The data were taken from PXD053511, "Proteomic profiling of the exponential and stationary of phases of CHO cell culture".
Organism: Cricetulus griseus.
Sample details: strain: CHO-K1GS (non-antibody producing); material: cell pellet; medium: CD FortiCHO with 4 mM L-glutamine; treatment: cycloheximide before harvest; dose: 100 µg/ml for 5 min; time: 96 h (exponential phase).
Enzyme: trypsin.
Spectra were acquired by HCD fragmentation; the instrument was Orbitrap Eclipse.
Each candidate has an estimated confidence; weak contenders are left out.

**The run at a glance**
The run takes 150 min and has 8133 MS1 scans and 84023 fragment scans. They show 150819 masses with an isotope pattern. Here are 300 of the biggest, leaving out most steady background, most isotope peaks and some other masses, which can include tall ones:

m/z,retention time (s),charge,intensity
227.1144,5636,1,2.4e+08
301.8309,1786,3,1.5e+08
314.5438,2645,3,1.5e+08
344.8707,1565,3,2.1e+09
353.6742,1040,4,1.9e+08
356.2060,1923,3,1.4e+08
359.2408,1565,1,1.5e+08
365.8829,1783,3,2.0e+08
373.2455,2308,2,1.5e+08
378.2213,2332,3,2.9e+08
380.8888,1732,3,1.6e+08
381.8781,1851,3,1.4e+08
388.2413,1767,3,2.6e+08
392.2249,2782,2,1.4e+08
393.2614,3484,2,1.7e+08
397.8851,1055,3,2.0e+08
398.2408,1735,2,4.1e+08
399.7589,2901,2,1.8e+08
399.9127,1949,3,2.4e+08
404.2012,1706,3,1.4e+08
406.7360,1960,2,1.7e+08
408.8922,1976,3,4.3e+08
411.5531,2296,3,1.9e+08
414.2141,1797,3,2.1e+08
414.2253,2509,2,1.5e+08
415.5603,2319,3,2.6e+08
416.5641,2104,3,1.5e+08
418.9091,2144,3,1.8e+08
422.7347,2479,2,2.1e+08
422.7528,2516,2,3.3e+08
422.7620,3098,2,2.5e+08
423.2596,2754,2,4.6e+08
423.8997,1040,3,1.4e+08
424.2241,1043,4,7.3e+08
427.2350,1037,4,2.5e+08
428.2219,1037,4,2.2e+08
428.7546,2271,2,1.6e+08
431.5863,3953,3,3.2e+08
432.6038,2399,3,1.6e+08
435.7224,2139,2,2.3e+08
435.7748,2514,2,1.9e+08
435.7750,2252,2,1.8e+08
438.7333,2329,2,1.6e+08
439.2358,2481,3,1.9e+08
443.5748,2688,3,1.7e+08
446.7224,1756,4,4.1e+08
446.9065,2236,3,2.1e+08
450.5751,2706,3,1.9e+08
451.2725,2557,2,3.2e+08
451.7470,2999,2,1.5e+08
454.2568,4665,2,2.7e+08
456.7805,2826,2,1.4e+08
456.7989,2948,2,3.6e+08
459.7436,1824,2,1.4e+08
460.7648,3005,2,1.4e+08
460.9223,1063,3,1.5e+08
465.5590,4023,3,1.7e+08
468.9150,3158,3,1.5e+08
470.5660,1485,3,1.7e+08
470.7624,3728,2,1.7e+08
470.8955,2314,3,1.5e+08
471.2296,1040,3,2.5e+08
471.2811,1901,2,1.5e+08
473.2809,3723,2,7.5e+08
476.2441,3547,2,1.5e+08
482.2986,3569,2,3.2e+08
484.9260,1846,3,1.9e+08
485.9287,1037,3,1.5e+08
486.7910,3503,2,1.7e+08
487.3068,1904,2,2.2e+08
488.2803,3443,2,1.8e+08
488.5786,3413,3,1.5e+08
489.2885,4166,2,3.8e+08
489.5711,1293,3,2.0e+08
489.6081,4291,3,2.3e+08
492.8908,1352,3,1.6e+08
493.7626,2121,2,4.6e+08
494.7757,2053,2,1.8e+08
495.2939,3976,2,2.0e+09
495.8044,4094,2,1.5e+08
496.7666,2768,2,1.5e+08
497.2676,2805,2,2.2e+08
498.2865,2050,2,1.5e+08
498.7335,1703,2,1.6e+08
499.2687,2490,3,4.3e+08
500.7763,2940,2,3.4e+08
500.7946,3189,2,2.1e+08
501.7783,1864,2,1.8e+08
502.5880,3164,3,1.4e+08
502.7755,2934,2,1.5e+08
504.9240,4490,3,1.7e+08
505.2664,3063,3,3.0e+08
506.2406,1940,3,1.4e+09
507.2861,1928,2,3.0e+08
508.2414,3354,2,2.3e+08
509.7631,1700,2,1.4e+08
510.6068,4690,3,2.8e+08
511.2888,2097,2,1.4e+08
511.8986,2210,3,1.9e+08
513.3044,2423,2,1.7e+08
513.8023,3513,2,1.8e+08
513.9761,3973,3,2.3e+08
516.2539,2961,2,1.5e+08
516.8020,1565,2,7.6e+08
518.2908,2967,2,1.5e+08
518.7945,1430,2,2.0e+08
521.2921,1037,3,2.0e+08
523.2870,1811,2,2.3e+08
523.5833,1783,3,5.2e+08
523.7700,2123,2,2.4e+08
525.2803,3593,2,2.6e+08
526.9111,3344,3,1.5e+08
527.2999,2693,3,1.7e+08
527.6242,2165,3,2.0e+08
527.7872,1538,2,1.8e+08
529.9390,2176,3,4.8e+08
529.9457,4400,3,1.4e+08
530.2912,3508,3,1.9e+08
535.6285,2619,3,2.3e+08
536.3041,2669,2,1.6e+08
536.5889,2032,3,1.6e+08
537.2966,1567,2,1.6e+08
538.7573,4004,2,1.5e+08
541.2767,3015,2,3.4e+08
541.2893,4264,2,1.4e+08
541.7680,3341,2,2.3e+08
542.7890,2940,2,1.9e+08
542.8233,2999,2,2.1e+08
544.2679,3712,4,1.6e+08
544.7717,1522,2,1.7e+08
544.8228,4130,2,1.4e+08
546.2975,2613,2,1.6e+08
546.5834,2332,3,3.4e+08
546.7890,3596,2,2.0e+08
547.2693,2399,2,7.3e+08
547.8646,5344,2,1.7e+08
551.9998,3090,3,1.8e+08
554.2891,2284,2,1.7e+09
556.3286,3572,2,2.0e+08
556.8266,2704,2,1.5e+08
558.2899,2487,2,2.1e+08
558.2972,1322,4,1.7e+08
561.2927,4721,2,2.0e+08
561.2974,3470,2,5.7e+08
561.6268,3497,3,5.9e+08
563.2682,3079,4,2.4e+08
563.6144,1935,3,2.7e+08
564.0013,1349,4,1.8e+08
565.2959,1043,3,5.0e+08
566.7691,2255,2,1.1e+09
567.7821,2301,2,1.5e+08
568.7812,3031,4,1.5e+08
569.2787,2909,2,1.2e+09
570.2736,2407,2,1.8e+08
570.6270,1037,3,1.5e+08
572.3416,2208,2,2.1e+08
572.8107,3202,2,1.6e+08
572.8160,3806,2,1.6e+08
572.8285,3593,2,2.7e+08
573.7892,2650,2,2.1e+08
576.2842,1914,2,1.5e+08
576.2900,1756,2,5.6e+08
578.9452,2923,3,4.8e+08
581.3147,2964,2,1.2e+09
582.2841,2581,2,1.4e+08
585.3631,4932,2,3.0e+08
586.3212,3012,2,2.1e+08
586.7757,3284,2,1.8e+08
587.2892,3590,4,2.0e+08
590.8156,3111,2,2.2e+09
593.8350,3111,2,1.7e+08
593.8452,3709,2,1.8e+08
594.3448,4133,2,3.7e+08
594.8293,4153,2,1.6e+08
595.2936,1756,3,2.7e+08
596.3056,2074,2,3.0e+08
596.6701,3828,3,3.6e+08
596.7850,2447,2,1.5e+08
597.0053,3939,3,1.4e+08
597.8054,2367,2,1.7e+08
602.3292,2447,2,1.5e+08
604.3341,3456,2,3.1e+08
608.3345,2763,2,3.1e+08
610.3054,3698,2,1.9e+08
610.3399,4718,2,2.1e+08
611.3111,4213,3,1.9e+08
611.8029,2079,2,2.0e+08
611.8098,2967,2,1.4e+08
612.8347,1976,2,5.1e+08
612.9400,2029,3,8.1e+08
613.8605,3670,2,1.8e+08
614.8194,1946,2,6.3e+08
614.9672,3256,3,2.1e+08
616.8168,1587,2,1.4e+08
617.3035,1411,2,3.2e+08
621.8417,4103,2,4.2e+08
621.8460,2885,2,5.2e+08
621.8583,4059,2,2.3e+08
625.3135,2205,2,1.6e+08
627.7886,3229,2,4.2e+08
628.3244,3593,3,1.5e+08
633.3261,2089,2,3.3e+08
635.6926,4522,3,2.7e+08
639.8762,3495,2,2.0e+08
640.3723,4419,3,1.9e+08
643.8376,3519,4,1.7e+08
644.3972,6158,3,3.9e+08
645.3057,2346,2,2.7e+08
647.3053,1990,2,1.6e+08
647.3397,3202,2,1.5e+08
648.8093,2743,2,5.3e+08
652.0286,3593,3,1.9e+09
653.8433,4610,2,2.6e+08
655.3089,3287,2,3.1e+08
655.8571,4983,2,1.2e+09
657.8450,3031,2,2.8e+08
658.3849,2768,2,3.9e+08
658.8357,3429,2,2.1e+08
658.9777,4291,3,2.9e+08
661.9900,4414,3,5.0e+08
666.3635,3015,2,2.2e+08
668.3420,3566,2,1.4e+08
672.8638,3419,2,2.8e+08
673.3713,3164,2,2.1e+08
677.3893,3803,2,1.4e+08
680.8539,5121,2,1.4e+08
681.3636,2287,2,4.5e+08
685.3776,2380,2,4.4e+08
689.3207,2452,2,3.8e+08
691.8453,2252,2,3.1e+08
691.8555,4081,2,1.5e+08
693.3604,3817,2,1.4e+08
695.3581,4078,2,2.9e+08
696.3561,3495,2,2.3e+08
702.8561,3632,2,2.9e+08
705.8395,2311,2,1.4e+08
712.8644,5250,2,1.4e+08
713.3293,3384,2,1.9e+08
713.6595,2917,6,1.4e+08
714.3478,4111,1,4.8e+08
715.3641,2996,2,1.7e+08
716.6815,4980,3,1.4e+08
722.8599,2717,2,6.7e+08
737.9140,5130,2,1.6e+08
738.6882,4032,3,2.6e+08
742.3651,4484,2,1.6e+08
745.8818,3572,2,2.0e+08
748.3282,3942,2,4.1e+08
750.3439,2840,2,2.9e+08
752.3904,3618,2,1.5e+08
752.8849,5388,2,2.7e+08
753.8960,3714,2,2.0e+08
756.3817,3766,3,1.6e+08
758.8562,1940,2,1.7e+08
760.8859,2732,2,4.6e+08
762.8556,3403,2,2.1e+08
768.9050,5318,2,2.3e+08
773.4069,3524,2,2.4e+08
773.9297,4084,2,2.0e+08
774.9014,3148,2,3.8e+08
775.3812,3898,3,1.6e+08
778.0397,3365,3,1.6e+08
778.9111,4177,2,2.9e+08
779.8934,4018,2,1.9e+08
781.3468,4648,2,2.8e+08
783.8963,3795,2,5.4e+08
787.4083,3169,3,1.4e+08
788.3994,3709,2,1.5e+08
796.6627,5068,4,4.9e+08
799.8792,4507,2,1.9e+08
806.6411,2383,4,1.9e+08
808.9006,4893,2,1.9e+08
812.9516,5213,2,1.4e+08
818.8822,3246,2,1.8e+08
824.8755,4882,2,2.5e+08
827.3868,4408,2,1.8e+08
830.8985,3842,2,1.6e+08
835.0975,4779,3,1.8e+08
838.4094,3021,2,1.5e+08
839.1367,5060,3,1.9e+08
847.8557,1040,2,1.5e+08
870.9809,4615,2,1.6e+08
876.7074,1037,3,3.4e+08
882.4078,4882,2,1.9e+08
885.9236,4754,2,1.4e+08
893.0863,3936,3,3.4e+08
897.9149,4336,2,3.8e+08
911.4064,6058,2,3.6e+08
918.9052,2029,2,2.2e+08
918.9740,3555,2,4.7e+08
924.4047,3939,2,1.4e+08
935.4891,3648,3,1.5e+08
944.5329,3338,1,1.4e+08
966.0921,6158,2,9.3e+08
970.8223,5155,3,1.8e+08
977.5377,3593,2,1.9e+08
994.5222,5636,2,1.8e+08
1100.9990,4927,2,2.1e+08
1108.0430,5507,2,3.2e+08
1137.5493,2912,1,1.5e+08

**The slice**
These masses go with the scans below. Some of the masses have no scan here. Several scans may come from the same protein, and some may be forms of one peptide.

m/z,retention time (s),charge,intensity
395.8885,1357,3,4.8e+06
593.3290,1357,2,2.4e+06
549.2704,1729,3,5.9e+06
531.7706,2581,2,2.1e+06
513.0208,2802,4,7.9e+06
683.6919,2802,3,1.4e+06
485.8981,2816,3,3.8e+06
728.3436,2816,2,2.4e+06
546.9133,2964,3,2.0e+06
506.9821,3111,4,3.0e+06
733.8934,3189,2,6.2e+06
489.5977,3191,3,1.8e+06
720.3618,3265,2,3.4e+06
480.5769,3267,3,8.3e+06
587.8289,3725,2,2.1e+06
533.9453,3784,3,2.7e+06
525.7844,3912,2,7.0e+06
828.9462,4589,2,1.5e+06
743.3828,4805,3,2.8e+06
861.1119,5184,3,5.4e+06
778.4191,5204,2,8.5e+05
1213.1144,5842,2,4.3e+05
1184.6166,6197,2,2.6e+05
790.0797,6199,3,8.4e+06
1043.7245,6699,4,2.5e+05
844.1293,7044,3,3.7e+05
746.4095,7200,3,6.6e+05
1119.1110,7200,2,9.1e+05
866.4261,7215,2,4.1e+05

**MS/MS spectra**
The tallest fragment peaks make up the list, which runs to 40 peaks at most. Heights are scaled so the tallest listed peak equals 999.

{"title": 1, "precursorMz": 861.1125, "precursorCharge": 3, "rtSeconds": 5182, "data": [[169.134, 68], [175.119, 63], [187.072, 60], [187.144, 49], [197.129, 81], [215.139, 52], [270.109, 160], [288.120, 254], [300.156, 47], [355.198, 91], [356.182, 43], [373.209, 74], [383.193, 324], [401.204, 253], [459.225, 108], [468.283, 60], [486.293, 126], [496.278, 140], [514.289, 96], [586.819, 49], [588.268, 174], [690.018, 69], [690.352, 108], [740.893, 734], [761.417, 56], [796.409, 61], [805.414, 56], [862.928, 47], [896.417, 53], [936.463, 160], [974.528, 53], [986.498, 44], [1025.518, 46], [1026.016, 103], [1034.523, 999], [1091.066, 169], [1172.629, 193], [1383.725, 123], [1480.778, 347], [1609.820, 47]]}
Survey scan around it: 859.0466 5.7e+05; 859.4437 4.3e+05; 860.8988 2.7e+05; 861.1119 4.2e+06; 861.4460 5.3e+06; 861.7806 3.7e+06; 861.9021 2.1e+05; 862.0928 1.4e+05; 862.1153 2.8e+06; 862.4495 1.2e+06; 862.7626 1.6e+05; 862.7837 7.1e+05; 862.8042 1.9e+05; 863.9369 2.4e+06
Likeliest peptide: GETILPVFDEPPNPTNVEESLKR
Conf.: 0.99
From: Tropomodulin 3 (Tmod3, A0A8C2M4F0)
Fragment annotation: 175.119: y1; 761.417: y6; 974.528: y8; 1172.629: y10; 586.819: y10++; 1383.725: y12; 1480.778: y13; 740.893: y13++; 1609.820: y14; 805.414: y14++; 862.928: y15++; 936.463: y16++; 1034.523: y18++; 1091.066: y19++; 187.072: b2; 288.120: b3; 401.204: b4; 514.289: b5; 796.409: y14-H2O++; 1025.518: y18-H2O++; 1026.016: y18-NH3++; 270.109: b3-H2O; 383.193: b4-H2O; 496.278: b5-H2O; 373.209: a4; 486.293: a5; 169.134: int. PV-CO; 187.144: int. TI-CO; 197.129: int. PV; 215.139: int. TI; 459.225: int. PVFD; 588.268: int. PVFDE

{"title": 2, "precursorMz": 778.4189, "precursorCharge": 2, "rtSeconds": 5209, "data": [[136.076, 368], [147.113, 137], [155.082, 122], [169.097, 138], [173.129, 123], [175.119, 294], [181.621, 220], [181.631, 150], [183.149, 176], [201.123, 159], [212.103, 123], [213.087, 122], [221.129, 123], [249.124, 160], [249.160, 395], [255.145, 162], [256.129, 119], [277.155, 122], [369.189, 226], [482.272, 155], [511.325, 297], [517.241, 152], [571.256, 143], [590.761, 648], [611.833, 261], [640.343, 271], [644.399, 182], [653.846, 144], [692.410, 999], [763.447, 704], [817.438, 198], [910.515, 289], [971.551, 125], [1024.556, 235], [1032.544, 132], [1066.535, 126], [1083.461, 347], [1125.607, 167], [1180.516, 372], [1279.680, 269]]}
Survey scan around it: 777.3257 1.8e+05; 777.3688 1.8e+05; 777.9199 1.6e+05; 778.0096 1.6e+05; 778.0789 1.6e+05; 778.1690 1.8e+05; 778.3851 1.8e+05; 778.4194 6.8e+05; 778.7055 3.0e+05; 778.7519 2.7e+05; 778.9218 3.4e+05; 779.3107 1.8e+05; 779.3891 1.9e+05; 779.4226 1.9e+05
Likeliest peptide: LYGPTNFAPIINHV
Conf.: 0.99
From: Copine-1 (LOC100756430, A0A9J7H1G1)
Fragment annotation: 255.145: y2; 369.189: y3; 482.272: y4; 692.410: y6; 763.447: y7; 910.515: y8; 1024.556: y9; 1125.607: y10; 611.833: y11++; 1279.680: y12; 640.343: y12++; 277.155: b2; 249.160: a2; 155.082: int. GP; 169.097: int. AP; 256.129: int. GPT; 136.076: imm Y

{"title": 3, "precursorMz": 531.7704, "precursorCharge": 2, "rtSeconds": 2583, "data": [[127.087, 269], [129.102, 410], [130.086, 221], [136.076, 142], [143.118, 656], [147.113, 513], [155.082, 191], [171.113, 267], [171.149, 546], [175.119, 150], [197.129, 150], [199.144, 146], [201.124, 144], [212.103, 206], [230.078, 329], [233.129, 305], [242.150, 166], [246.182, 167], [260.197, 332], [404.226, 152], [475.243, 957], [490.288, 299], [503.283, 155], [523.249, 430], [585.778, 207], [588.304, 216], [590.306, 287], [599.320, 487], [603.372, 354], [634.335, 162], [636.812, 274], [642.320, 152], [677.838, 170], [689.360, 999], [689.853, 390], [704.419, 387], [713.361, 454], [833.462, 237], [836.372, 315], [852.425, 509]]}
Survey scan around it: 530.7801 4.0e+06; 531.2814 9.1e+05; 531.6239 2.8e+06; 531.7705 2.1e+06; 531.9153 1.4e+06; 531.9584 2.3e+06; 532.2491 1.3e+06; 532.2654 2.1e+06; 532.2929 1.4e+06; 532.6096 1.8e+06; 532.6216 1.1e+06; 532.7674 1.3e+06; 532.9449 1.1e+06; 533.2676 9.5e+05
Likeliest peptide: DNETLTELK
Conf.: 0.99
From: Tropomodulin 3 (Tmod3, A0A8C2M4F0)
Fragment annotation: 147.113: y1; 260.197: y2; 490.288: y4; 603.372: y5; 704.419: y6; 833.462: y7; 230.078: b2; 129.102: y1-H2O; 130.086: y1-NH3

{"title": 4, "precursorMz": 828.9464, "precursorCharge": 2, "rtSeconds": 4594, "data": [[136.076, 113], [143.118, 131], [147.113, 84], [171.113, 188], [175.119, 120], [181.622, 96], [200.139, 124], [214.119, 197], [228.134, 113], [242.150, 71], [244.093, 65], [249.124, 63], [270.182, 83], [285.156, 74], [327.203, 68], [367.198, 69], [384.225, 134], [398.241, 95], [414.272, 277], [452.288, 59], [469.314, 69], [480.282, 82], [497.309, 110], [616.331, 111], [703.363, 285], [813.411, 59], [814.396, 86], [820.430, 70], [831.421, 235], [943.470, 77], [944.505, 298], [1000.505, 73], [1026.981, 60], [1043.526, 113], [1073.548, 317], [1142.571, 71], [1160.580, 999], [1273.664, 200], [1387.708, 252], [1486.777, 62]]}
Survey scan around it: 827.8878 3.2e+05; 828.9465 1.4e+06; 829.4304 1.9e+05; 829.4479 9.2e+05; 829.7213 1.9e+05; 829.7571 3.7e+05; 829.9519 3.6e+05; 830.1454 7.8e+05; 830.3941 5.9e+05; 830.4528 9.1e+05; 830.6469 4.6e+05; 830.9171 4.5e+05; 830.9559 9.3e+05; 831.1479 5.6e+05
Likeliest peptide: GIVNLSELQSSDGPLK
Conf.: 0.99
From: Decaprenyl-diphosphate synthase subunit 2 (Pdss2, G3GXJ5)
Fragment annotation: 147.113: y1; 414.272: y4; 616.331: y6; 703.363: y7; 831.421: y8; 944.505: y9; 1073.548: y10; 1160.580: y11; 1273.664: y12; 1387.708: y13; 1486.777: y14; 171.113: b2; 270.182: b3; 384.225: b4; 497.309: b5; 813.411: y8-H2O; 814.396: y8-NH3; 1142.571: y11-H2O; 367.198: b4-NH3; 480.282: b5-NH3; 143.118: a2; 469.314: a5; 820.430: precursor-NH3++; 200.139: int. NL-CO; 214.119: int. VN; 228.134: int. NL; 242.150: int. LQ; 327.203: int. IVN

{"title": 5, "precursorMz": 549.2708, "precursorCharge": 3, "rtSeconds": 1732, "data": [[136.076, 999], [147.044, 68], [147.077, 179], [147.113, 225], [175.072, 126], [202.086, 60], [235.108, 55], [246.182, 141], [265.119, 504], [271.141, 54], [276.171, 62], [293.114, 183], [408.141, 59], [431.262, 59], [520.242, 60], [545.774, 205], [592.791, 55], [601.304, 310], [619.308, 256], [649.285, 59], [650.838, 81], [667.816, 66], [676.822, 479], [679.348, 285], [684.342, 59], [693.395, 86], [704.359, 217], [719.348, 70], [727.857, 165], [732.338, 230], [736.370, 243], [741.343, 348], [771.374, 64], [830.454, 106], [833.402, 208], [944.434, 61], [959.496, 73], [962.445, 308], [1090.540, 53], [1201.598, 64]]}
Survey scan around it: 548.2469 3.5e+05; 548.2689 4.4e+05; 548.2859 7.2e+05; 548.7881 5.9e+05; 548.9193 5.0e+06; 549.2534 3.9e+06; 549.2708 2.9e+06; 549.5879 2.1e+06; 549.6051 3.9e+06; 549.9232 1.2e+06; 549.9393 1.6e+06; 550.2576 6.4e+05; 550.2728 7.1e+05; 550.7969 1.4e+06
Likeliest peptide: SSNGVNQEHFSNVVK
Conf.: 0.99
From: Tropomodulin 3 (Tmod3, A0A8C2M4F0)
Fragment annotation: 147.113: y1; 246.182: y2; 693.395: y6; 830.454: y7; 959.496: y8; 1201.598: y10; 601.304: y10++; 650.838: y11++; 679.348: y12++; 736.370: y13++; 175.072: b2; 592.791: y10-NH3++; 727.857: y13-NH3++; 771.374: y14-NH3++; 741.343: b14-H2O++; 147.077: a2; 271.141: int. NGV

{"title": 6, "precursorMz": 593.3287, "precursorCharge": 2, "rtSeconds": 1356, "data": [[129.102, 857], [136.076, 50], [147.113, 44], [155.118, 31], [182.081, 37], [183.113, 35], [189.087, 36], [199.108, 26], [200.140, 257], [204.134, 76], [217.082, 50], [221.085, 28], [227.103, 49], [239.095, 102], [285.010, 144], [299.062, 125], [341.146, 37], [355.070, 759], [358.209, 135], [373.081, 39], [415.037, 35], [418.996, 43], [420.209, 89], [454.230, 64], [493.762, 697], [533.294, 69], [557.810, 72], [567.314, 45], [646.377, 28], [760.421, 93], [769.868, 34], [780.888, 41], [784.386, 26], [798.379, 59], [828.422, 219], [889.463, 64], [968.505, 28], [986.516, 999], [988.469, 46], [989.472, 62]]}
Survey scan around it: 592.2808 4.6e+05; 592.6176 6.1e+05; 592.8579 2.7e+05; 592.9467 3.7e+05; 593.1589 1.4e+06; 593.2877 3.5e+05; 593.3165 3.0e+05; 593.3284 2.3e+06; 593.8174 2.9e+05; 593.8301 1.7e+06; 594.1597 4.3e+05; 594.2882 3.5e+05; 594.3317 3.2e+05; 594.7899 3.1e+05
Likeliest peptide: AKPENIISEGK
Conf.: 0.99
From: Sulfurtransferase (Mpst, A0A9J7FGE5)
Fragment annotation: 147.113: y1; 204.134: y2; 420.209: y4; 533.294: y5; 646.377: y6; 760.421: y7; 889.463: y8; 986.516: y9; 493.762: y9++; 557.810: y10++; 200.140: b2; 129.102: y1-H2O; 968.505: y9-H2O; 183.113: b2-NH3; 189.087: int. SE-CO; 199.108: int. PE-CO; 217.082: int. SE; 227.103: int. PE; 341.146: int. PEN; 454.230: int. PENI; 567.314: int. PENII

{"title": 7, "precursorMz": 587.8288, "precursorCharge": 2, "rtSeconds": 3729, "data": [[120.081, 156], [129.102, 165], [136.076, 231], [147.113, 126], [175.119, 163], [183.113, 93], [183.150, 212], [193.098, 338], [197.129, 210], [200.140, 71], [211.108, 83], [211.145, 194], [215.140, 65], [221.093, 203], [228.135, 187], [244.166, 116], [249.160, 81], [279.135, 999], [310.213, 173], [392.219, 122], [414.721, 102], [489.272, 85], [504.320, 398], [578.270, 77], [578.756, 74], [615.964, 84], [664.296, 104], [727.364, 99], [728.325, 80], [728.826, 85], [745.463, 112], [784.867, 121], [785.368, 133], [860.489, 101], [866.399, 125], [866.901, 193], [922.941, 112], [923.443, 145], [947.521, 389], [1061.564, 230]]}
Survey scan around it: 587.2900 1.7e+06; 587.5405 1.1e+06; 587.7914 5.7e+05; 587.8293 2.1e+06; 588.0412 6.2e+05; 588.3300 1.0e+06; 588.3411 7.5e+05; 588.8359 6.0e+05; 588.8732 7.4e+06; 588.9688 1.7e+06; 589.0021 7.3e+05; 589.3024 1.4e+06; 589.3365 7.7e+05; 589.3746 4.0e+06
Likeliest peptide: INSDLQPFIK
Conf.: 0.99
From: Decaprenyl-diphosphate synthase subunit 2 (Pdss2, G3GXJ5)
Fragment annotation: 147.113: y1; 504.320: y4; 745.463: y6; 860.489: y7; 947.521: y8; 1061.564: y9; 228.135: b2; 129.102: y1-H2O; 211.108: b2-NH3; 200.140: a2; 120.081: imm F

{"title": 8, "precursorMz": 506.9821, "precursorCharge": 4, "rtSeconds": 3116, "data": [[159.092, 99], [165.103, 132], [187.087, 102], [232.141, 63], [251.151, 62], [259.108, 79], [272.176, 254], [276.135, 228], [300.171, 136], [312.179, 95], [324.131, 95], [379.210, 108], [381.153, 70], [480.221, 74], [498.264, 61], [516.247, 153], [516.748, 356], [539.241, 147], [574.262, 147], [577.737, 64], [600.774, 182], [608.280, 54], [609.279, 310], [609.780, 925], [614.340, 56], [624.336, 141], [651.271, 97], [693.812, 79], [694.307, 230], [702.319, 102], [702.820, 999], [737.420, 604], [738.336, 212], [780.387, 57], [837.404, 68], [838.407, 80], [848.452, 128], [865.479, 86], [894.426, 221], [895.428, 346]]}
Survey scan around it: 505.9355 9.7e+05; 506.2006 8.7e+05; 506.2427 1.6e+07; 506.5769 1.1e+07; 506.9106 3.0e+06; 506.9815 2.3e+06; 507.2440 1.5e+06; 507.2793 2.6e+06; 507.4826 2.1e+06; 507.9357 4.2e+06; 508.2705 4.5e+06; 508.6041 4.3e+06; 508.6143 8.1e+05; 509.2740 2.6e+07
Likeliest peptide: HIPGATFFDIDHC[+57.0215]SDHR
Conf.: 0.90
From: Sulfurtransferase (Mpst, A0A9J7FGE5)
Fragment annotation: 312.179: y2; 577.737: y9++; 651.271: y10++; 251.151: b2
Probable second peptide in the scan: LWADHGVQAC[+57.0215]FGR, 3+, precursor 506.24. Ions: 232.141: y2; 300.171: b2; 379.210: y3; 539.241: y4; 738.336: y6; 837.404: y7; 894.426: y8

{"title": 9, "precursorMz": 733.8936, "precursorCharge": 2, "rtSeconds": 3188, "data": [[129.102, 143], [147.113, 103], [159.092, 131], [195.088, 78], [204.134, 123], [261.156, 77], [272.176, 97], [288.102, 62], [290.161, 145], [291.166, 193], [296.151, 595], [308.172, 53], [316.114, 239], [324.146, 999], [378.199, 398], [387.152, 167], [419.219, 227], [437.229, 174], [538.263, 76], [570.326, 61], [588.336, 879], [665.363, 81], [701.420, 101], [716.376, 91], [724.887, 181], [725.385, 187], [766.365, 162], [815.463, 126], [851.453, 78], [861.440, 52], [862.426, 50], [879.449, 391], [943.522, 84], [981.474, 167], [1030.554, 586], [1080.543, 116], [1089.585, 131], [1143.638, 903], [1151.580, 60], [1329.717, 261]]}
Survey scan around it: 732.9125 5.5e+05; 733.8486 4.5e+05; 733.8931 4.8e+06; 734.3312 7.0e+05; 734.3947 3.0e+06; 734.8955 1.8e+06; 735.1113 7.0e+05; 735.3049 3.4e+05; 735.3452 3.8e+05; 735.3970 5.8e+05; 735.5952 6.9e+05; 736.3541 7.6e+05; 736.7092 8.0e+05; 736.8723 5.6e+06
Likeliest peptide: HWLSQNLPISSGK
Conf.: 0.99
From: Sulfurtransferase (Mpst, A0A9J7FGE5)
Fragment annotation: 147.113: y1; 204.134: y2; 291.166: y3; 378.199: y4; 588.336: y6; 701.420: y7; 815.463: y8; 943.522: y9; 1030.554: y10; 1143.638: y11; 1329.717: y12; 665.363: y12++; 324.146: b2; 437.229: b3; 766.365: b6; 879.449: b7; 1089.585: b9; 129.102: y1-H2O; 570.326: y6-H2O; 419.219: b3-H2O; 861.440: b7-H2O; 862.426: b7-NH3; 296.151: a2; 851.453: a7; 724.887: precursor-H2O++; 725.385: precursor-NH3++; 159.092: imm W

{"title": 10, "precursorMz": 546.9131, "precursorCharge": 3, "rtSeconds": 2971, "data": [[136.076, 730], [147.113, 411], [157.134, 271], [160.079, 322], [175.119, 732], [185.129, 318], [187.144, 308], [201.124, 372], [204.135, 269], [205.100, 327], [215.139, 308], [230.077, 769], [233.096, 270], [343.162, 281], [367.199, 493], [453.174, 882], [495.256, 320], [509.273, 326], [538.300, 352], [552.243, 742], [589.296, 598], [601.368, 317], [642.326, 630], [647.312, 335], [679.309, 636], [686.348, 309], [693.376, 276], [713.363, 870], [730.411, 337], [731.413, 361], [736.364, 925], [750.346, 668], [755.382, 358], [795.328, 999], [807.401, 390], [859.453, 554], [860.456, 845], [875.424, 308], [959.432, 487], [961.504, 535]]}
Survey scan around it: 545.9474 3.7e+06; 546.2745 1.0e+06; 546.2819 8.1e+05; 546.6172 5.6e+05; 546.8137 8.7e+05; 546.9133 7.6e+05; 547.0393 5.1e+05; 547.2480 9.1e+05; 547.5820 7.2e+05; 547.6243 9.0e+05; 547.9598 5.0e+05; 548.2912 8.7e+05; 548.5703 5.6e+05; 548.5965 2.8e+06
Likeliest peptide: HDAEVQDMAFQYGK
Conf.: 0.99
From: Decaprenyl-diphosphate synthase subunit 2 (Pdss2, G3GXJ5)
Fragment annotation: 147.113: y1; 204.135: y2; 367.199: y3; 495.256: y4; 642.326: y5; 713.363: y6; 959.432: y8; 453.174: b4; 552.243: b5; 795.328: b7; 343.162: int. VQD; 136.076: imm Y

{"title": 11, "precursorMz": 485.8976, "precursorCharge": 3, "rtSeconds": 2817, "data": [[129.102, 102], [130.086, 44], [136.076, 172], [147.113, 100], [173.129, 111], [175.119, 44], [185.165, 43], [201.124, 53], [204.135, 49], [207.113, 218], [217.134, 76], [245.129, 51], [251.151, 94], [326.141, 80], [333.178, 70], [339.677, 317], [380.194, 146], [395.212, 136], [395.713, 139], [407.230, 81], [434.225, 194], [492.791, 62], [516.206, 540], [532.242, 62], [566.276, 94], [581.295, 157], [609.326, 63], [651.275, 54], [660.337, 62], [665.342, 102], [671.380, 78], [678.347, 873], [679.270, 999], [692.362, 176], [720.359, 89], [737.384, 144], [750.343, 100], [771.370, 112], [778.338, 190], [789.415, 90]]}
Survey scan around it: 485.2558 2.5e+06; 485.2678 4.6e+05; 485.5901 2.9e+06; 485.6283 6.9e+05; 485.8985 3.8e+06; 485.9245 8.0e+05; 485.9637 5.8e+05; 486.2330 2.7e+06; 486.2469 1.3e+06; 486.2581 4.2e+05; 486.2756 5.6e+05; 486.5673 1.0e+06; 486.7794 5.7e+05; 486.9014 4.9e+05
Likeliest peptide: DREDYVPFTGEK
Conf.: 0.99
From: Tropomodulin 3 (Tmod3, A0A8C2M4F0)
Fragment annotation: 147.113: y1; 333.178: y3; 434.225: y4; 581.295: y5; 678.347: y6; 339.677: y6++; 516.206: b4; 679.270: b5; 778.338: b6; 129.102: y1-H2O; 130.086: y1-NH3; 660.337: y6-H2O; 651.275: a5; 750.343: a6; 217.134: int. PF-CO; 245.129: int. PF; 532.242: int. PFTGE; 136.076: imm Y
Probable second peptide in the scan: IHEWVPPSTPYK, 3+, precursor 485.26. Ions: 251.151: b2; 380.194: b3; 407.230: y3; 566.276: b4; 665.342: b5; 692.362: y6; 789.415: y7

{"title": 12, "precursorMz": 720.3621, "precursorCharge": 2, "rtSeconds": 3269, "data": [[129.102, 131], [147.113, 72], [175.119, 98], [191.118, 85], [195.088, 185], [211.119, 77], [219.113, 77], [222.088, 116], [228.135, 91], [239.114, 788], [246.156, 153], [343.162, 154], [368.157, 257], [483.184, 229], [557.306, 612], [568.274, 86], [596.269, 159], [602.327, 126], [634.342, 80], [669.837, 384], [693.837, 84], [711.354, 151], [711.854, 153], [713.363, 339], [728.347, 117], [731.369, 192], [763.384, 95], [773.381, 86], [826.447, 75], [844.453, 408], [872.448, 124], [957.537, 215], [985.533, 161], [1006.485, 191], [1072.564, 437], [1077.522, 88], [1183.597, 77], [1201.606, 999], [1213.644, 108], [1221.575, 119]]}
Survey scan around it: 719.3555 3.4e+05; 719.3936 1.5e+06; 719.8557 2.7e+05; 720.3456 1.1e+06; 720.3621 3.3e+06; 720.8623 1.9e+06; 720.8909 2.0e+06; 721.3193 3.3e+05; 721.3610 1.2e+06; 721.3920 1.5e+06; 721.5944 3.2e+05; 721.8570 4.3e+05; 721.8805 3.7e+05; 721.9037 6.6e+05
Likeliest peptide: THEDILENLEAR
Conf.: 0.99
From: Sulfurtransferase (Mpst, A0A9J7FGE5)
Fragment annotation: 175.119: y1; 246.156: y2; 602.327: y5; 731.369: y6; 844.453: y7; 957.537: y8; 1072.564: y9; 1201.606: y10; 669.837: y11++; 239.114: b2; 368.157: b3; 483.184: b4; 596.269: b5; 713.363: y6-H2O; 826.447: y7-H2O; 1183.597: y10-H2O; 211.119: a2; 568.274: a5; 711.354: precursor-H2O++; 711.854: precursor-NH3++
Probable second peptide in the scan: VQDILVTDPPTSR, 2+, precursor 720.89. Ions: 228.135: b2; 343.162: b3; 557.306: y5; 773.381: y7; 872.448: y8; 985.533: y9; 1213.644: y11

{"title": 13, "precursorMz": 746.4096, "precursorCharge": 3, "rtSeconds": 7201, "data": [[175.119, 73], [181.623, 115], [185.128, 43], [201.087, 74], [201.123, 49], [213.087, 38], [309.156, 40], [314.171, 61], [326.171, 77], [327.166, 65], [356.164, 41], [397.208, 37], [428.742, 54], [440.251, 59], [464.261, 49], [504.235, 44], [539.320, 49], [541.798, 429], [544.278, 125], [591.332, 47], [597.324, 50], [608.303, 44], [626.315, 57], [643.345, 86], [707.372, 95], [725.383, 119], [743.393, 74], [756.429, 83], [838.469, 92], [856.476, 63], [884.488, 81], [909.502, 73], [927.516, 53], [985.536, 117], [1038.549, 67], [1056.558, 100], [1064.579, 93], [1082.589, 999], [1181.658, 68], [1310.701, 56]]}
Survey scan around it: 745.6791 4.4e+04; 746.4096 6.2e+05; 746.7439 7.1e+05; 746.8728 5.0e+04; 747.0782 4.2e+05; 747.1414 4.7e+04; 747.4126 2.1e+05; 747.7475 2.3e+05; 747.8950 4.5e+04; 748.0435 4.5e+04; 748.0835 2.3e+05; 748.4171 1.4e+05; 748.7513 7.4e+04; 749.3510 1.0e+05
Likeliest peptide: ETLAQTVLAEVPTQLVSYFK
Conf.: 0.99
From: Copine-1 (LOC100756430, A0A9J7H1G1)
Fragment annotation: 544.278: y4; 643.345: y5; 756.429: y6; 884.488: y7; 985.536: y8; 1082.589: y9; 541.798: y9++; 1181.658: y10; 591.332: y10++; 1310.701: y11; 743.393: b7; 856.476: b8; 927.516: b9; 1056.558: b10; 1064.579: y9-H2O; 213.087: b2-H2O; 326.171: b3-H2O; 397.208: b4-H2O; 626.315: b6-H2O; 725.383: b7-H2O; 838.469: b8-H2O; 909.502: b9-H2O; 1038.549: b10-H2O; 185.128: int. LA; 201.087: int. AE; 201.123: int. TV; 309.156: int. PTQ-H2O; 314.171: int. LAE; 327.166: int. PTQ; 440.251: int. PTQL; 539.320: int. PTQLV

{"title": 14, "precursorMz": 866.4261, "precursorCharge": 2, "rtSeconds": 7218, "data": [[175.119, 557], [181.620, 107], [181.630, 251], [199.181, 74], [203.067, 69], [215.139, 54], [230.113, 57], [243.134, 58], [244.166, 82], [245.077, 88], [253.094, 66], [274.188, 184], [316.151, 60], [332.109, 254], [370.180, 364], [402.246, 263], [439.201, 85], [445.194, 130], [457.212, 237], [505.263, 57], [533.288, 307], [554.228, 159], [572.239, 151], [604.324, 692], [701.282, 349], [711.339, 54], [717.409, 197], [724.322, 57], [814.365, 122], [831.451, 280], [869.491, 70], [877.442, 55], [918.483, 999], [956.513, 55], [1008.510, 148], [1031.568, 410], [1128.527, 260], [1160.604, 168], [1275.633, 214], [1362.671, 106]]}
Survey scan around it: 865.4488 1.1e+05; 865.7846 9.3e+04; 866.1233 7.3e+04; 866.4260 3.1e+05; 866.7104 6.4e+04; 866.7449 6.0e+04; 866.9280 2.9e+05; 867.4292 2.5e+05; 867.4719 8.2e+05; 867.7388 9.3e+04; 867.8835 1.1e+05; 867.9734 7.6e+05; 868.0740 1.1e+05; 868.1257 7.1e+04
Likeliest peptide: C[+39.9949]LLSDELSNIAMQVR
Conf.: 0.70
From: Decaprenyl-diphosphate synthase subunit 2 (Pdss2, G3GXJ5), if the peptide is right
Fragment annotation: 175.119: y1; 274.188: y2; 402.246: y3; 533.288: y4; 604.324: y5; 717.409: y6; 831.451: y7; 918.483: y8; 1031.568: y9; 1160.604: y10; 1275.633: y11; 1362.671: y12; 370.180: b3; 457.212: b4; 572.239: b5; 701.282: b6; 814.365: b7; 1128.527: b10; 439.201: b4-H2O; 554.228: b5-H2O; 203.067: int. SD; 215.139: int. EL-CO; 243.134: int. EL; 245.077: int. DE; 316.151: int. LSD; 332.109: int. SDE; 445.194: int. LSDE

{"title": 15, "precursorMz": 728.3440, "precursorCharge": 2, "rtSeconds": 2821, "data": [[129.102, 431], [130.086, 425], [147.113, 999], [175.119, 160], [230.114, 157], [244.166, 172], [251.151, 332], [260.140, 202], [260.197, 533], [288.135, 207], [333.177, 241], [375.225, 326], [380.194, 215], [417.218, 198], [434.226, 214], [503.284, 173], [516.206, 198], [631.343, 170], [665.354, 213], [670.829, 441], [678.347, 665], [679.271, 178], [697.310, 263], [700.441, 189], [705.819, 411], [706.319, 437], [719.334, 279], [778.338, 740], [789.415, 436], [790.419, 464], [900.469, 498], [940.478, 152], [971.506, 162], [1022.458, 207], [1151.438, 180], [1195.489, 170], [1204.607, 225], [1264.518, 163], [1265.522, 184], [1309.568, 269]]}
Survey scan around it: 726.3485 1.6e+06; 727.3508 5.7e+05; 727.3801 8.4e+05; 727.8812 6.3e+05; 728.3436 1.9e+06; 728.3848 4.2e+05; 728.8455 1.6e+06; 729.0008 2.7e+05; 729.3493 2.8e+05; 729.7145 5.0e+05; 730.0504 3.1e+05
Same neutral mass as scan 11, in a different charge state and at about the same time. The peaks in common include scan 11's b4, b5, b6, y1, y3, y4 and y6.
Likeliest peptide: DREDYVPFTGEK
Conf.: 0.99
From: Tropomodulin 3 (Tmod3, A0A8C2M4F0)
Fragment annotation: 147.113: y1; 333.177: y3; 434.226: y4; 678.347: y6; 940.478: y8; 670.829: y11++; 516.206: b4; 679.271: b5; 778.338: b6; 1022.458: b8; 1309.568: b11; 129.102: y1-H2O; 130.086: y1-NH3; 719.334: precursor-H2O++

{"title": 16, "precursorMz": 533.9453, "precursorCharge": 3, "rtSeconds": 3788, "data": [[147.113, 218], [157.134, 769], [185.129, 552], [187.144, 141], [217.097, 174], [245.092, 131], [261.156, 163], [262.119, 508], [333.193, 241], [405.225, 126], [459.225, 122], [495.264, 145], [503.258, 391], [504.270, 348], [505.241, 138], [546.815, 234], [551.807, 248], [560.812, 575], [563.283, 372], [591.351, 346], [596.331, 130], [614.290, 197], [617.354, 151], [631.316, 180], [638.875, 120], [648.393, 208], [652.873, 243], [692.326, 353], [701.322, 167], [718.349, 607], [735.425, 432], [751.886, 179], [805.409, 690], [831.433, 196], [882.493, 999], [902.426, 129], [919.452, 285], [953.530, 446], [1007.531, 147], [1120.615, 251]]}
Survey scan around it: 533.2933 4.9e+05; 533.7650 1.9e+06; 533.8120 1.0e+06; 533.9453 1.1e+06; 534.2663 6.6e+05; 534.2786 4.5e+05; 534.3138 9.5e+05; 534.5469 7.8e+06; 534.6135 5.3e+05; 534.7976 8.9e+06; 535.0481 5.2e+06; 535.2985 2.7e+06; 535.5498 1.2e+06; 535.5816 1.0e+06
Likeliest peptide: PAEFHAQLDPSFIK
Conf.: 0.25
From: Sulfurtransferase (Mpst, A0A9J7FGE5), if the peptide is right
Fragment annotation: 147.113: y1; 591.351: y5; 751.886: y13++; 505.241: b9++; 718.349: b13-H2O++

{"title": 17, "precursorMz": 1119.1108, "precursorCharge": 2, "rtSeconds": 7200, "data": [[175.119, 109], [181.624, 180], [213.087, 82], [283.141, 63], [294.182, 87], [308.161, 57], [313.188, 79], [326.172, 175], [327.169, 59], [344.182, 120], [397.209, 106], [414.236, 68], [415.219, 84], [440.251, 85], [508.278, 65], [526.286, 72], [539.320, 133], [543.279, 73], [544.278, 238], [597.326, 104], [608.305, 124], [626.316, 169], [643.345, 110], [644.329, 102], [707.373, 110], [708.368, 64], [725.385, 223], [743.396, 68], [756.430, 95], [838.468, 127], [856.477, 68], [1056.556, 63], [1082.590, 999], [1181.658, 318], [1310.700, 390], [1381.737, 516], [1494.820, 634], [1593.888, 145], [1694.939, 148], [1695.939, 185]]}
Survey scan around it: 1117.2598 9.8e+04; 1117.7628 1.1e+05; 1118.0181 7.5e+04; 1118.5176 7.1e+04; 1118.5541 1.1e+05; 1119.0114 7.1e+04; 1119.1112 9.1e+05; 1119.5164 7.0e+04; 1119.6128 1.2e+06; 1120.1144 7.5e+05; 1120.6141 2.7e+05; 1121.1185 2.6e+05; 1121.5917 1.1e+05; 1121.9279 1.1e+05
Same neutral mass as scan 13, in a different charge state and at about the same time. Recurring here: that scan's b8, b10, y4, y5, y6, y9, y10 and y11.
Likeliest peptide: ETLAQTVLAEVPTQLVSYFK
Conf.: 0.99
From: Copine-1 (LOC100756430, A0A9J7H1G1)
Fragment annotation: 294.182: y2; 544.278: y4; 643.345: y5; 756.430: y6; 1082.590: y9; 1181.658: y10; 1310.700: y11; 1381.737: y12; 1494.820: y13; 1593.888: y14; 1694.939: y15; 344.182: b3; 415.219: b4; 543.279: b5; 644.329: b6; 743.396: b7; 856.477: b8; 1056.556: b10; 213.087: b2-H2O; 326.172: b3-H2O; 397.209: b4-H2O; 626.316: b6-H2O; 725.385: b7-H2O; 838.468: b8-H2O; 313.188: int. LAQ; 327.169: int. PTQ; 414.236: int. TLAQ; 440.251: int. PTQL; 539.320: int. PTQLV; 1695.939: y15 iso1

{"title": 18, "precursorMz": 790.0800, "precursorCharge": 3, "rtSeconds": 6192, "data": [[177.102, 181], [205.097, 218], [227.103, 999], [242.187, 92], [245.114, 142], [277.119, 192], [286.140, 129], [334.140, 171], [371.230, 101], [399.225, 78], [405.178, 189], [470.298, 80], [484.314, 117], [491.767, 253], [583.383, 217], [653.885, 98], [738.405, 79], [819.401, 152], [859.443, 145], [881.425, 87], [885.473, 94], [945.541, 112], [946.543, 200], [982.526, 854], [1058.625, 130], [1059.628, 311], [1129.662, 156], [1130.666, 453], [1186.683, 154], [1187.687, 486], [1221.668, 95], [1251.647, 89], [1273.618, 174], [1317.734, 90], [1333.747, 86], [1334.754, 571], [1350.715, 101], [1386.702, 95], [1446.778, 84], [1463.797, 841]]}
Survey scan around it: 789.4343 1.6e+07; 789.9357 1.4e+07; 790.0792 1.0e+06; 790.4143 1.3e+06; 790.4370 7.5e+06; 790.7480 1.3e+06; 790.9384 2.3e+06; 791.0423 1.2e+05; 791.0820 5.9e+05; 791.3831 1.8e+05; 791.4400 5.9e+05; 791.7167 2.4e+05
Likeliest peptide: DGIEPGHIPGSVNIPFTEFLTK
Conf.: 0.90
From: Sulfurtransferase (Mpst, A0A9J7FGE5)
Fragment annotation: 738.405: y6; 885.473: y7; 982.526: y8; 491.767: y8++; 286.140: b3; 819.401: b8; 1273.618: b13; 1386.702: b14
Probable second peptide in the scan: LKEIVTNFLAGFEP, 2+, precursor 789.43. Ions: 242.187: b2; 245.114: y2; 371.230: b3; 484.314: b4; 583.383: b5; 945.541: b8; 1058.625: b9; 1129.662: b10; 1186.683: b11; 1333.747: b12

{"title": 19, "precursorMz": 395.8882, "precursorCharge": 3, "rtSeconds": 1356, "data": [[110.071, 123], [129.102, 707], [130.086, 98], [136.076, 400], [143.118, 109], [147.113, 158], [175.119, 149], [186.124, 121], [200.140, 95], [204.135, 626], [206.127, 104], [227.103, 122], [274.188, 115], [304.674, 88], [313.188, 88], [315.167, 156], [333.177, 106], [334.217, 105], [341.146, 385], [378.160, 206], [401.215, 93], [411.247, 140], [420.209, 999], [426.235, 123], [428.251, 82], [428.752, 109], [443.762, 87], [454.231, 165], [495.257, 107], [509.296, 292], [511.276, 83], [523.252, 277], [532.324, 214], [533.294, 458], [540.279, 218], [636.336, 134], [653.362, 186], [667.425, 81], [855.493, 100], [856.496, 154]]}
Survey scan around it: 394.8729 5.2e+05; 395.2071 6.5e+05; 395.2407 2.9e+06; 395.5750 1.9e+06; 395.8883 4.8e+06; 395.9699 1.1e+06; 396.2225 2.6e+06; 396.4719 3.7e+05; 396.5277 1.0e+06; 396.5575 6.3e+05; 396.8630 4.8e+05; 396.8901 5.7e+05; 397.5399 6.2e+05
Same neutral mass as scan 6, at another charge and at about the same time. The peaks in common include scan 6's b2, y1, y2, y4 and y5.
Likeliest peptide: AKPENIISEGK
Conf.: 0.99
From: Sulfurtransferase (Mpst, A0A9J7FGE5)
Fragment annotation: 147.113: y1; 204.135: y2; 333.177: y3; 420.209: y4; 533.294: y5; 200.140: b2; 426.235: b4; 540.279: b5; 653.362: b6; 129.102: y1-H2O; 130.086: y1-NH3; 186.124: y2-H2O; 315.167: y3-H2O; 523.252: b5-NH3; 636.336: b6-NH3; 227.103: int. PE; 341.146: int. PEN; 428.251: int. NIIS; 454.231: int. PENI

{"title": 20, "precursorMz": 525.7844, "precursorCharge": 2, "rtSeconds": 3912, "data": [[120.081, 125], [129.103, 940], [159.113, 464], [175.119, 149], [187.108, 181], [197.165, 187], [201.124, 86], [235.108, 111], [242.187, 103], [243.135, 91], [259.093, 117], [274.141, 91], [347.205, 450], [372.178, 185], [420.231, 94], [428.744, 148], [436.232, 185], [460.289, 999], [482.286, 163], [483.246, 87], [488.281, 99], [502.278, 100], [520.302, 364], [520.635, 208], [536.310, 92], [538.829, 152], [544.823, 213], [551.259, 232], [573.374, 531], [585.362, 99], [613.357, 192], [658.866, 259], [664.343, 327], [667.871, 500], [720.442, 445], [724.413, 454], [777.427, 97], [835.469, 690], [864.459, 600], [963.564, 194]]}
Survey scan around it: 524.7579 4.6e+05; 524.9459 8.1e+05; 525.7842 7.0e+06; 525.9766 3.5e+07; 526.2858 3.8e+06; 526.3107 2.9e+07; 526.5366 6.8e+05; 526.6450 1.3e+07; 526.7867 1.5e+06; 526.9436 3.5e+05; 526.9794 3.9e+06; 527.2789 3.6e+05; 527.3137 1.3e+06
Likeliest peptide: SVSLLDGGFR
Conf.: 0.99
From: Sulfurtransferase (Mpst, A0A9J7FGE5)
Fragment annotation: 175.119: y1; 436.232: y4; 551.259: y5; 664.343: y6; 777.427: y7; 864.459: y8; 187.108: b2; 274.141: b3; 159.113: a2; 120.081: imm F
Probable second peptide in the scan: KIEEIKDFLLTAR, 3+, precursor 525.98. Ions: 242.187: b2; 347.205: y3; 460.289: y4; 573.374: y5; 613.357: b5; 720.442: y6; 835.469: y7; 963.564: y8

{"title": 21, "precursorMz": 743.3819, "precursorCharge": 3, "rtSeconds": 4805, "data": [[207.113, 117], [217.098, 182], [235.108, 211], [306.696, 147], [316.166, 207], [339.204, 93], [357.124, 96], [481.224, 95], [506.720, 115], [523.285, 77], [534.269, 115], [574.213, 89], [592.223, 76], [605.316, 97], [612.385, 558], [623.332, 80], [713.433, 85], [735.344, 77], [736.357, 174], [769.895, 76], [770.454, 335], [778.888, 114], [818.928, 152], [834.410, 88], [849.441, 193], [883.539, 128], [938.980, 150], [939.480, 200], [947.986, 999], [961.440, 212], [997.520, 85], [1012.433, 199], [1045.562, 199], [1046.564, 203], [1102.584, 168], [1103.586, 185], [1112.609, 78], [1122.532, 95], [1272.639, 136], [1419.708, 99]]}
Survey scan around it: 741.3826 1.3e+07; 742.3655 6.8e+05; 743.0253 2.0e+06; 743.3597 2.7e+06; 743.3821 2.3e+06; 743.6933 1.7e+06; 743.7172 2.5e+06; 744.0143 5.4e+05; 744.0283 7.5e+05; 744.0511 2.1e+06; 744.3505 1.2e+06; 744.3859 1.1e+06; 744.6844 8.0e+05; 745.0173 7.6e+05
Likeliest peptide: FSVPLQHFC[+57.0215]GGDLGTPIQVR
Conf.: 0.99
From: Copine-1 (LOC100756430, A0A9J7H1G1)
Fragment annotation: 612.385: y5; 306.696: y5++; 713.433: y6; 770.454: y7; 883.539: y8; 1112.609: y11; 1272.639: y12; 1419.708: y13; 778.888: y14++; 947.986: y17++; 997.520: y18++; 235.108: b2; 834.410: y15-NH3++; 938.980: y17-H2O++; 217.098: b2-H2O; 316.166: b3-H2O; 939.480: b8-NH3; 207.113: a2; 339.204: int. PLQ; 623.332: int. PLQHF
Probable second peptide in the scan: QMNMSPPPGNAGPVIMSLEEK, 3+, precursor 743.03. Ions: 592.223: b5; 605.316: y5; 736.357: y6; 849.441: y7; 1045.562: y9; 1102.584: y10

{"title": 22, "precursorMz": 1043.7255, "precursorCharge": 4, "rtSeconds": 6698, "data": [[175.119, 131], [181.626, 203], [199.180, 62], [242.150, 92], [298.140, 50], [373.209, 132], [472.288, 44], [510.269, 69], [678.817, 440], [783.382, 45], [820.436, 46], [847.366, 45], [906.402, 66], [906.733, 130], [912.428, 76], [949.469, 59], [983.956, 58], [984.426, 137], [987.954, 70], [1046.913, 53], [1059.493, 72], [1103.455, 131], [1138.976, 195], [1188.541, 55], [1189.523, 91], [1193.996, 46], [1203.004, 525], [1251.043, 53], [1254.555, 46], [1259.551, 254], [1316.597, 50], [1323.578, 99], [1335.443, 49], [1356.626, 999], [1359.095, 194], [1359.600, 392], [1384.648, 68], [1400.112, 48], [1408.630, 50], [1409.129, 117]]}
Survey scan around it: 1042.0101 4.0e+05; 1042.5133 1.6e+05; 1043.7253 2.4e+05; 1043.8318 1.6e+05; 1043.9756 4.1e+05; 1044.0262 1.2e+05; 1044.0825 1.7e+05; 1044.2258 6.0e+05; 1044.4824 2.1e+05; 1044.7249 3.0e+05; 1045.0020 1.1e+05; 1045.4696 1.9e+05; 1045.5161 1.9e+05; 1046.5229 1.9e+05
Likeliest peptide: C[+39.9949]SDYDSDGSHDLIGTFHTTLAQLQAVPAEFEC[+57.0215]IHPEK
Conf.: 0.30
From: Copine-1 (LOC100756430, A0A9J7H1G1), if the peptide is right
Fragment annotation: 373.209: y3; 510.269: y4; 783.382: y6; 912.428: y7; 1059.493: y8; 1188.541: y9; 1356.626: y11; 678.817: y11++; 1335.443: b12; 1046.913: b19++; 1103.455: b20++; 1138.976: b21++; 1203.004: b22++; 1323.578: b24++; 1359.095: b25++; 906.402: b25+++; 1408.630: b26++; 1193.996: b22-H2O++; 1251.043: b23-NH3++; 1400.112: b26-NH3++; 242.150: int. QL; 298.140: int. PAE; 906.733: b25+++ iso1; 1359.600: b25++ iso1; 1409.129: b26++ iso1

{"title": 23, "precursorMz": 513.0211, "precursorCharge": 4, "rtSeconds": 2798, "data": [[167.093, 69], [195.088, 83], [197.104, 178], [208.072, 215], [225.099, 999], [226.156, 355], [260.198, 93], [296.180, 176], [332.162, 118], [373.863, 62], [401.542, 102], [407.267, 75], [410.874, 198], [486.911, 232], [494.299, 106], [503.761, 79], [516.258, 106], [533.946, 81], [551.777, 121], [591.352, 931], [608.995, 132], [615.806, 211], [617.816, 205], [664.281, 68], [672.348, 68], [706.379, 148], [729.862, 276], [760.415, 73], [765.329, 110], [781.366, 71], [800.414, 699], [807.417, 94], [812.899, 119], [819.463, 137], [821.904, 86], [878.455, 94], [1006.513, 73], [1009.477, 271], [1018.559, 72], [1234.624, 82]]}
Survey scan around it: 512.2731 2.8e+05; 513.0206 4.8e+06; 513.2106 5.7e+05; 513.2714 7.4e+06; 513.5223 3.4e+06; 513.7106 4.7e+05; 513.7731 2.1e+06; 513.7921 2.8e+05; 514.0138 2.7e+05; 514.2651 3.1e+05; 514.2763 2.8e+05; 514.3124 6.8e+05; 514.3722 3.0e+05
Likeliest peptide: SHPKPAEFHAQLDPSFIK
Conf.: 0.99
From: Sulfurtransferase (Mpst, A0A9J7FGE5)
Fragment annotation: 260.198: y2; 407.267: y3; 494.299: y4; 591.352: y5; 296.180: y5++; 706.379: y6; 819.463: y7; 1018.559: y9; 800.414: y14++; 533.946: y14+++; 608.995: y16+++; 225.099: b2; 516.258: b9++; 551.777: b10++; 615.806: b11++; 410.874: b11+++; 672.348: b12++; 729.862: b13++; 486.911: b13+++; 821.904: b15++; 812.899: b15-H2O++; 197.104: a2; 226.156: int. PK; 332.162: int. PSF

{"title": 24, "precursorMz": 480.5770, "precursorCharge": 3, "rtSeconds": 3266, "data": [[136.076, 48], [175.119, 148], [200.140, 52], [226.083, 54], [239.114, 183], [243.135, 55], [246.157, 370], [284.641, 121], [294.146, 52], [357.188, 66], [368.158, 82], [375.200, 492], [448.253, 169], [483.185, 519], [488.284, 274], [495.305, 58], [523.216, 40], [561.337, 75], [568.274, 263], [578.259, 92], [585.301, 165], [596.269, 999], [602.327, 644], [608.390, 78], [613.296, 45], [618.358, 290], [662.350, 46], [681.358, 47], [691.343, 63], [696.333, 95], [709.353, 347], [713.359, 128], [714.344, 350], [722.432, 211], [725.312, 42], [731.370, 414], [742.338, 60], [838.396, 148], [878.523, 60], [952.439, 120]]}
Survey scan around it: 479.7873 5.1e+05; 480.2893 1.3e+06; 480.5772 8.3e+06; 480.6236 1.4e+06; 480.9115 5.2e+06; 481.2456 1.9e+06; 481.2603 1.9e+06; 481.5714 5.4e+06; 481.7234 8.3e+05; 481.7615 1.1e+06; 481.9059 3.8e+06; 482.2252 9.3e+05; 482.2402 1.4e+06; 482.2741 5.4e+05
Same neutral mass as scan 12, at another charge and at about the same time. Shared peaks include that scan's b2, b3, b4, b5, y1, y2, y5 and y6.
Likeliest peptide: THEDILENLEAR
Conf.: 0.99
From: Sulfurtransferase (Mpst, A0A9J7FGE5)
Fragment annotation: 175.119: y1; 246.157: y2; 375.200: y3; 488.284: y4; 602.327: y5; 731.370: y6; 239.114: b2; 368.158: b3; 483.185: b4; 596.269: b5; 709.353: b6; 838.396: b7; 952.439: b8; 357.188: y3-H2O; 585.301: y5-NH3; 713.359: y6-H2O; 714.344: y6-NH3; 578.259: b5-H2O; 691.343: b6-H2O; 568.274: a5; 681.358: a6; 243.135: int. LE

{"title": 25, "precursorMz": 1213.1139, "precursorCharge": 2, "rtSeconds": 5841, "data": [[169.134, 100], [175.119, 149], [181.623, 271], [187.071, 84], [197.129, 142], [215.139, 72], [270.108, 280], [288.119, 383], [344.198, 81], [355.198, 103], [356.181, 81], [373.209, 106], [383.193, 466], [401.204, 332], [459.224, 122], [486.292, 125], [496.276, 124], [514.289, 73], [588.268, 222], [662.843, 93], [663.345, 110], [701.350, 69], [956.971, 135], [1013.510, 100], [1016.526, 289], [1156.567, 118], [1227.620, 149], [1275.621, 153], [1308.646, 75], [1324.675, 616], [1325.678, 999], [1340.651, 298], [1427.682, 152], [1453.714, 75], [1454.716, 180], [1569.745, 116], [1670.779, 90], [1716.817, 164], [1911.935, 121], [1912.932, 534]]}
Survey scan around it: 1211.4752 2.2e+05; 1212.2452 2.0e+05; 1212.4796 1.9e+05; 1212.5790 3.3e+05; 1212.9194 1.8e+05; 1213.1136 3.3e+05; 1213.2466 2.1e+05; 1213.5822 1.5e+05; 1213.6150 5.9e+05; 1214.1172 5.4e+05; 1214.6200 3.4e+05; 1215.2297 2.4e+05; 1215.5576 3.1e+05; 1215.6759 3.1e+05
Relative to scan 1, this peptide measures about 156.10 Da lighter. Shared peaks include scan 1's b2, b3, b4 and b5. Moved by the same mass, divided by the ion's charge: that scan's y10 to 1016.526 (y9 here), y12 to 1227.620 (y11 here), y13 to 1324.675 (y12 here), y13++ to 662.843 (y12++ here), y14 to 1453.714 (y13 here).
Likeliest peptide: GETILPVFDEPPNPTNVEESLK
Conf.: 0.90
From: Tropomodulin 3 (Tmod3, A0A8C2M4F0)
Fragment annotation: 1016.526: y9; 1227.620: y11; 1324.675: y12; 662.843: y12++; 1453.714: y13; 1911.935: y17; 187.071: b2; 288.119: b3; 401.204: b4; 514.289: b5; 270.108: b3-H2O; 383.193: b4-H2O; 496.276: b5-H2O; 373.209: a4; 486.292: a5; 344.198: int. PVF; 459.224: int. PVFD; 588.268: int. PVFDE; 663.345: y12++ iso1; 1325.678: y12 iso1

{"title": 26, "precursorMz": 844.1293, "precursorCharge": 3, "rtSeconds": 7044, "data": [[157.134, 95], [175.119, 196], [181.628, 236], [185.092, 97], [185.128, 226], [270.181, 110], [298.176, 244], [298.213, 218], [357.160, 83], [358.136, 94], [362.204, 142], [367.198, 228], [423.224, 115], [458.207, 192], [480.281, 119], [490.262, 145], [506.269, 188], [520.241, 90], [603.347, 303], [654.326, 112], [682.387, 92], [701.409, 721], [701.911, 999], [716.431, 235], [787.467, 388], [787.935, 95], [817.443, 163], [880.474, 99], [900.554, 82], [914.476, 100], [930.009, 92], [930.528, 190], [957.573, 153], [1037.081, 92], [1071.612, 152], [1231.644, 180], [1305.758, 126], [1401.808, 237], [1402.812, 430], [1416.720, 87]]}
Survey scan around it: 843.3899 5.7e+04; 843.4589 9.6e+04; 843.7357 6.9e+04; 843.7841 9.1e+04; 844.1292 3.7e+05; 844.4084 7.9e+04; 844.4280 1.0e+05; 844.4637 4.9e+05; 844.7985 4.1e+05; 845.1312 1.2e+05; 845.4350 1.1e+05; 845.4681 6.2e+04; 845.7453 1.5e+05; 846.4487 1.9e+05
Likeliest peptide: IAILSGDFLLANAC[+57.0215]NGLALLQNTK
Conf.: 0.99
From: Decaprenyl-diphosphate synthase subunit 2 (Pdss2, G3GXJ5)
Fragment annotation: 362.204: y3; 490.262: y4; 603.347: y5; 716.431: y6; 787.467: y7; 900.554: y8; 957.573: y9; 1071.612: y10; 1231.644: y11; 1416.720: y13; 185.128: b2; 298.213: b3; 817.443: b8; 930.528: b9; 157.134: a2

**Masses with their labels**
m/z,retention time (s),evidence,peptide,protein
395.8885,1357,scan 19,AKPENIISEGK,Mpst
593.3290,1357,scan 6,AKPENIISEGK,Mpst
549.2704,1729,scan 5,SSNGVNQEHFSNVVK,Tmod3
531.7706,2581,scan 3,DNETLTELK,Tmod3
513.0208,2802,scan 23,SHPKPAEFHAQLDPSFIK,Mpst
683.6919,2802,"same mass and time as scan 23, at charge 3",SHPKPAEFHAQLDPSFIK,Mpst
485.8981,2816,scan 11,DREDYVPFTGEK,Tmod3
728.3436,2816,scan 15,DREDYVPFTGEK,Tmod3
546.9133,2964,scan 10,HDAEVQDMAFQYGK,Pdss2
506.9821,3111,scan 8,HIPGATFFDIDHC[+57.0215]SDHR,Mpst
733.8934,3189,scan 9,HWLSQNLPISSGK,Mpst
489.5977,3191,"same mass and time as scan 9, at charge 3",HWLSQNLPISSGK,Mpst
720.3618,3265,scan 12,THEDILENLEAR,Mpst
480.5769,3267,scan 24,THEDILENLEAR,Mpst
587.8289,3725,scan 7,INSDLQPFIK,Pdss2
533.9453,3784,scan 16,PAEFHAQLDPSFIK (only a guess),"Mpst, if the peptide is right"
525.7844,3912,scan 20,SVSLLDGGFR,Mpst
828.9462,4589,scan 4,GIVNLSELQSSDGPLK,Pdss2
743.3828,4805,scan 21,FSVPLQHFC[+57.0215]GGDLGTPIQVR,Copine-1 (A0A9J7H1G1)
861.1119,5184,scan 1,GETILPVFDEPPNPTNVEESLKR,Tmod3
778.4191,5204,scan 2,LYGPTNFAPIINHV,Copine-1 (A0A9J7H1G1)
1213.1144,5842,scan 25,GETILPVFDEPPNPTNVEESLK,Tmod3
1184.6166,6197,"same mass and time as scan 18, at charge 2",DGIEPGHIPGSVNIPFTEFLTK,Mpst
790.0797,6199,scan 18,DGIEPGHIPGSVNIPFTEFLTK,Mpst
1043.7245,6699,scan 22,C[+39.9949]SDYDSDGSHDLIGTFHTTLAQLQAVPAEFEC[+57.0215]IHPEK (only a guess),"Copine-1 (A0A9J7H1G1), if the peptide is right"
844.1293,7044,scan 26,IAILSGDFLLANAC[+57.0215]NGLALLQNTK,Pdss2
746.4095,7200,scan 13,ETLAQTVLAEVPTQLVSYFK,Copine-1 (A0A9J7H1G1)
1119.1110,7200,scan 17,ETLAQTVLAEVPTQLVSYFK,Copine-1 (A0A9J7H1G1)
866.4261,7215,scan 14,C[+39.9949]LLSDELSNIAMQVR (uncertain),"Pdss2, if the peptide is right"

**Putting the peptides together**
- Scans 1, 3, 5, 11, 15 and 25: 5 peptides of Tropomodulin 3 (Tmod3, A0A8C2M4F0). These scans cover residues 82-93, 155-192 and 281-289 of its 352 residues.
- Scans 2, 13, 17 and 21: 3 peptides of Copine-1 (LOC100756430, A0A9J7H1G1). These scans cover residues 1118-1137, 1311-1324 and 1421-1440 of its 1463 residues. Scan 22 may belong here too.
- Scans 4, 7, 10 and 26: 4 peptides of Decaprenyl-diphosphate synthase subunit 2 (Pdss2, G3GXJ5). These scans cover residues 165-180, 188-211, 274-287 and 295-304 of its 401 residues. Scan 14 may belong here too.
- Scans 6, 8, 9, 12, 18, 19, 20, 23 and 24: 7 peptides of Sulfurtransferase (Mpst, A0A9J7FGE5). These scans cover residues 99-115, 170-222, 244-265 and 329-339 of its 343 residues. Scan 16 may belong here too.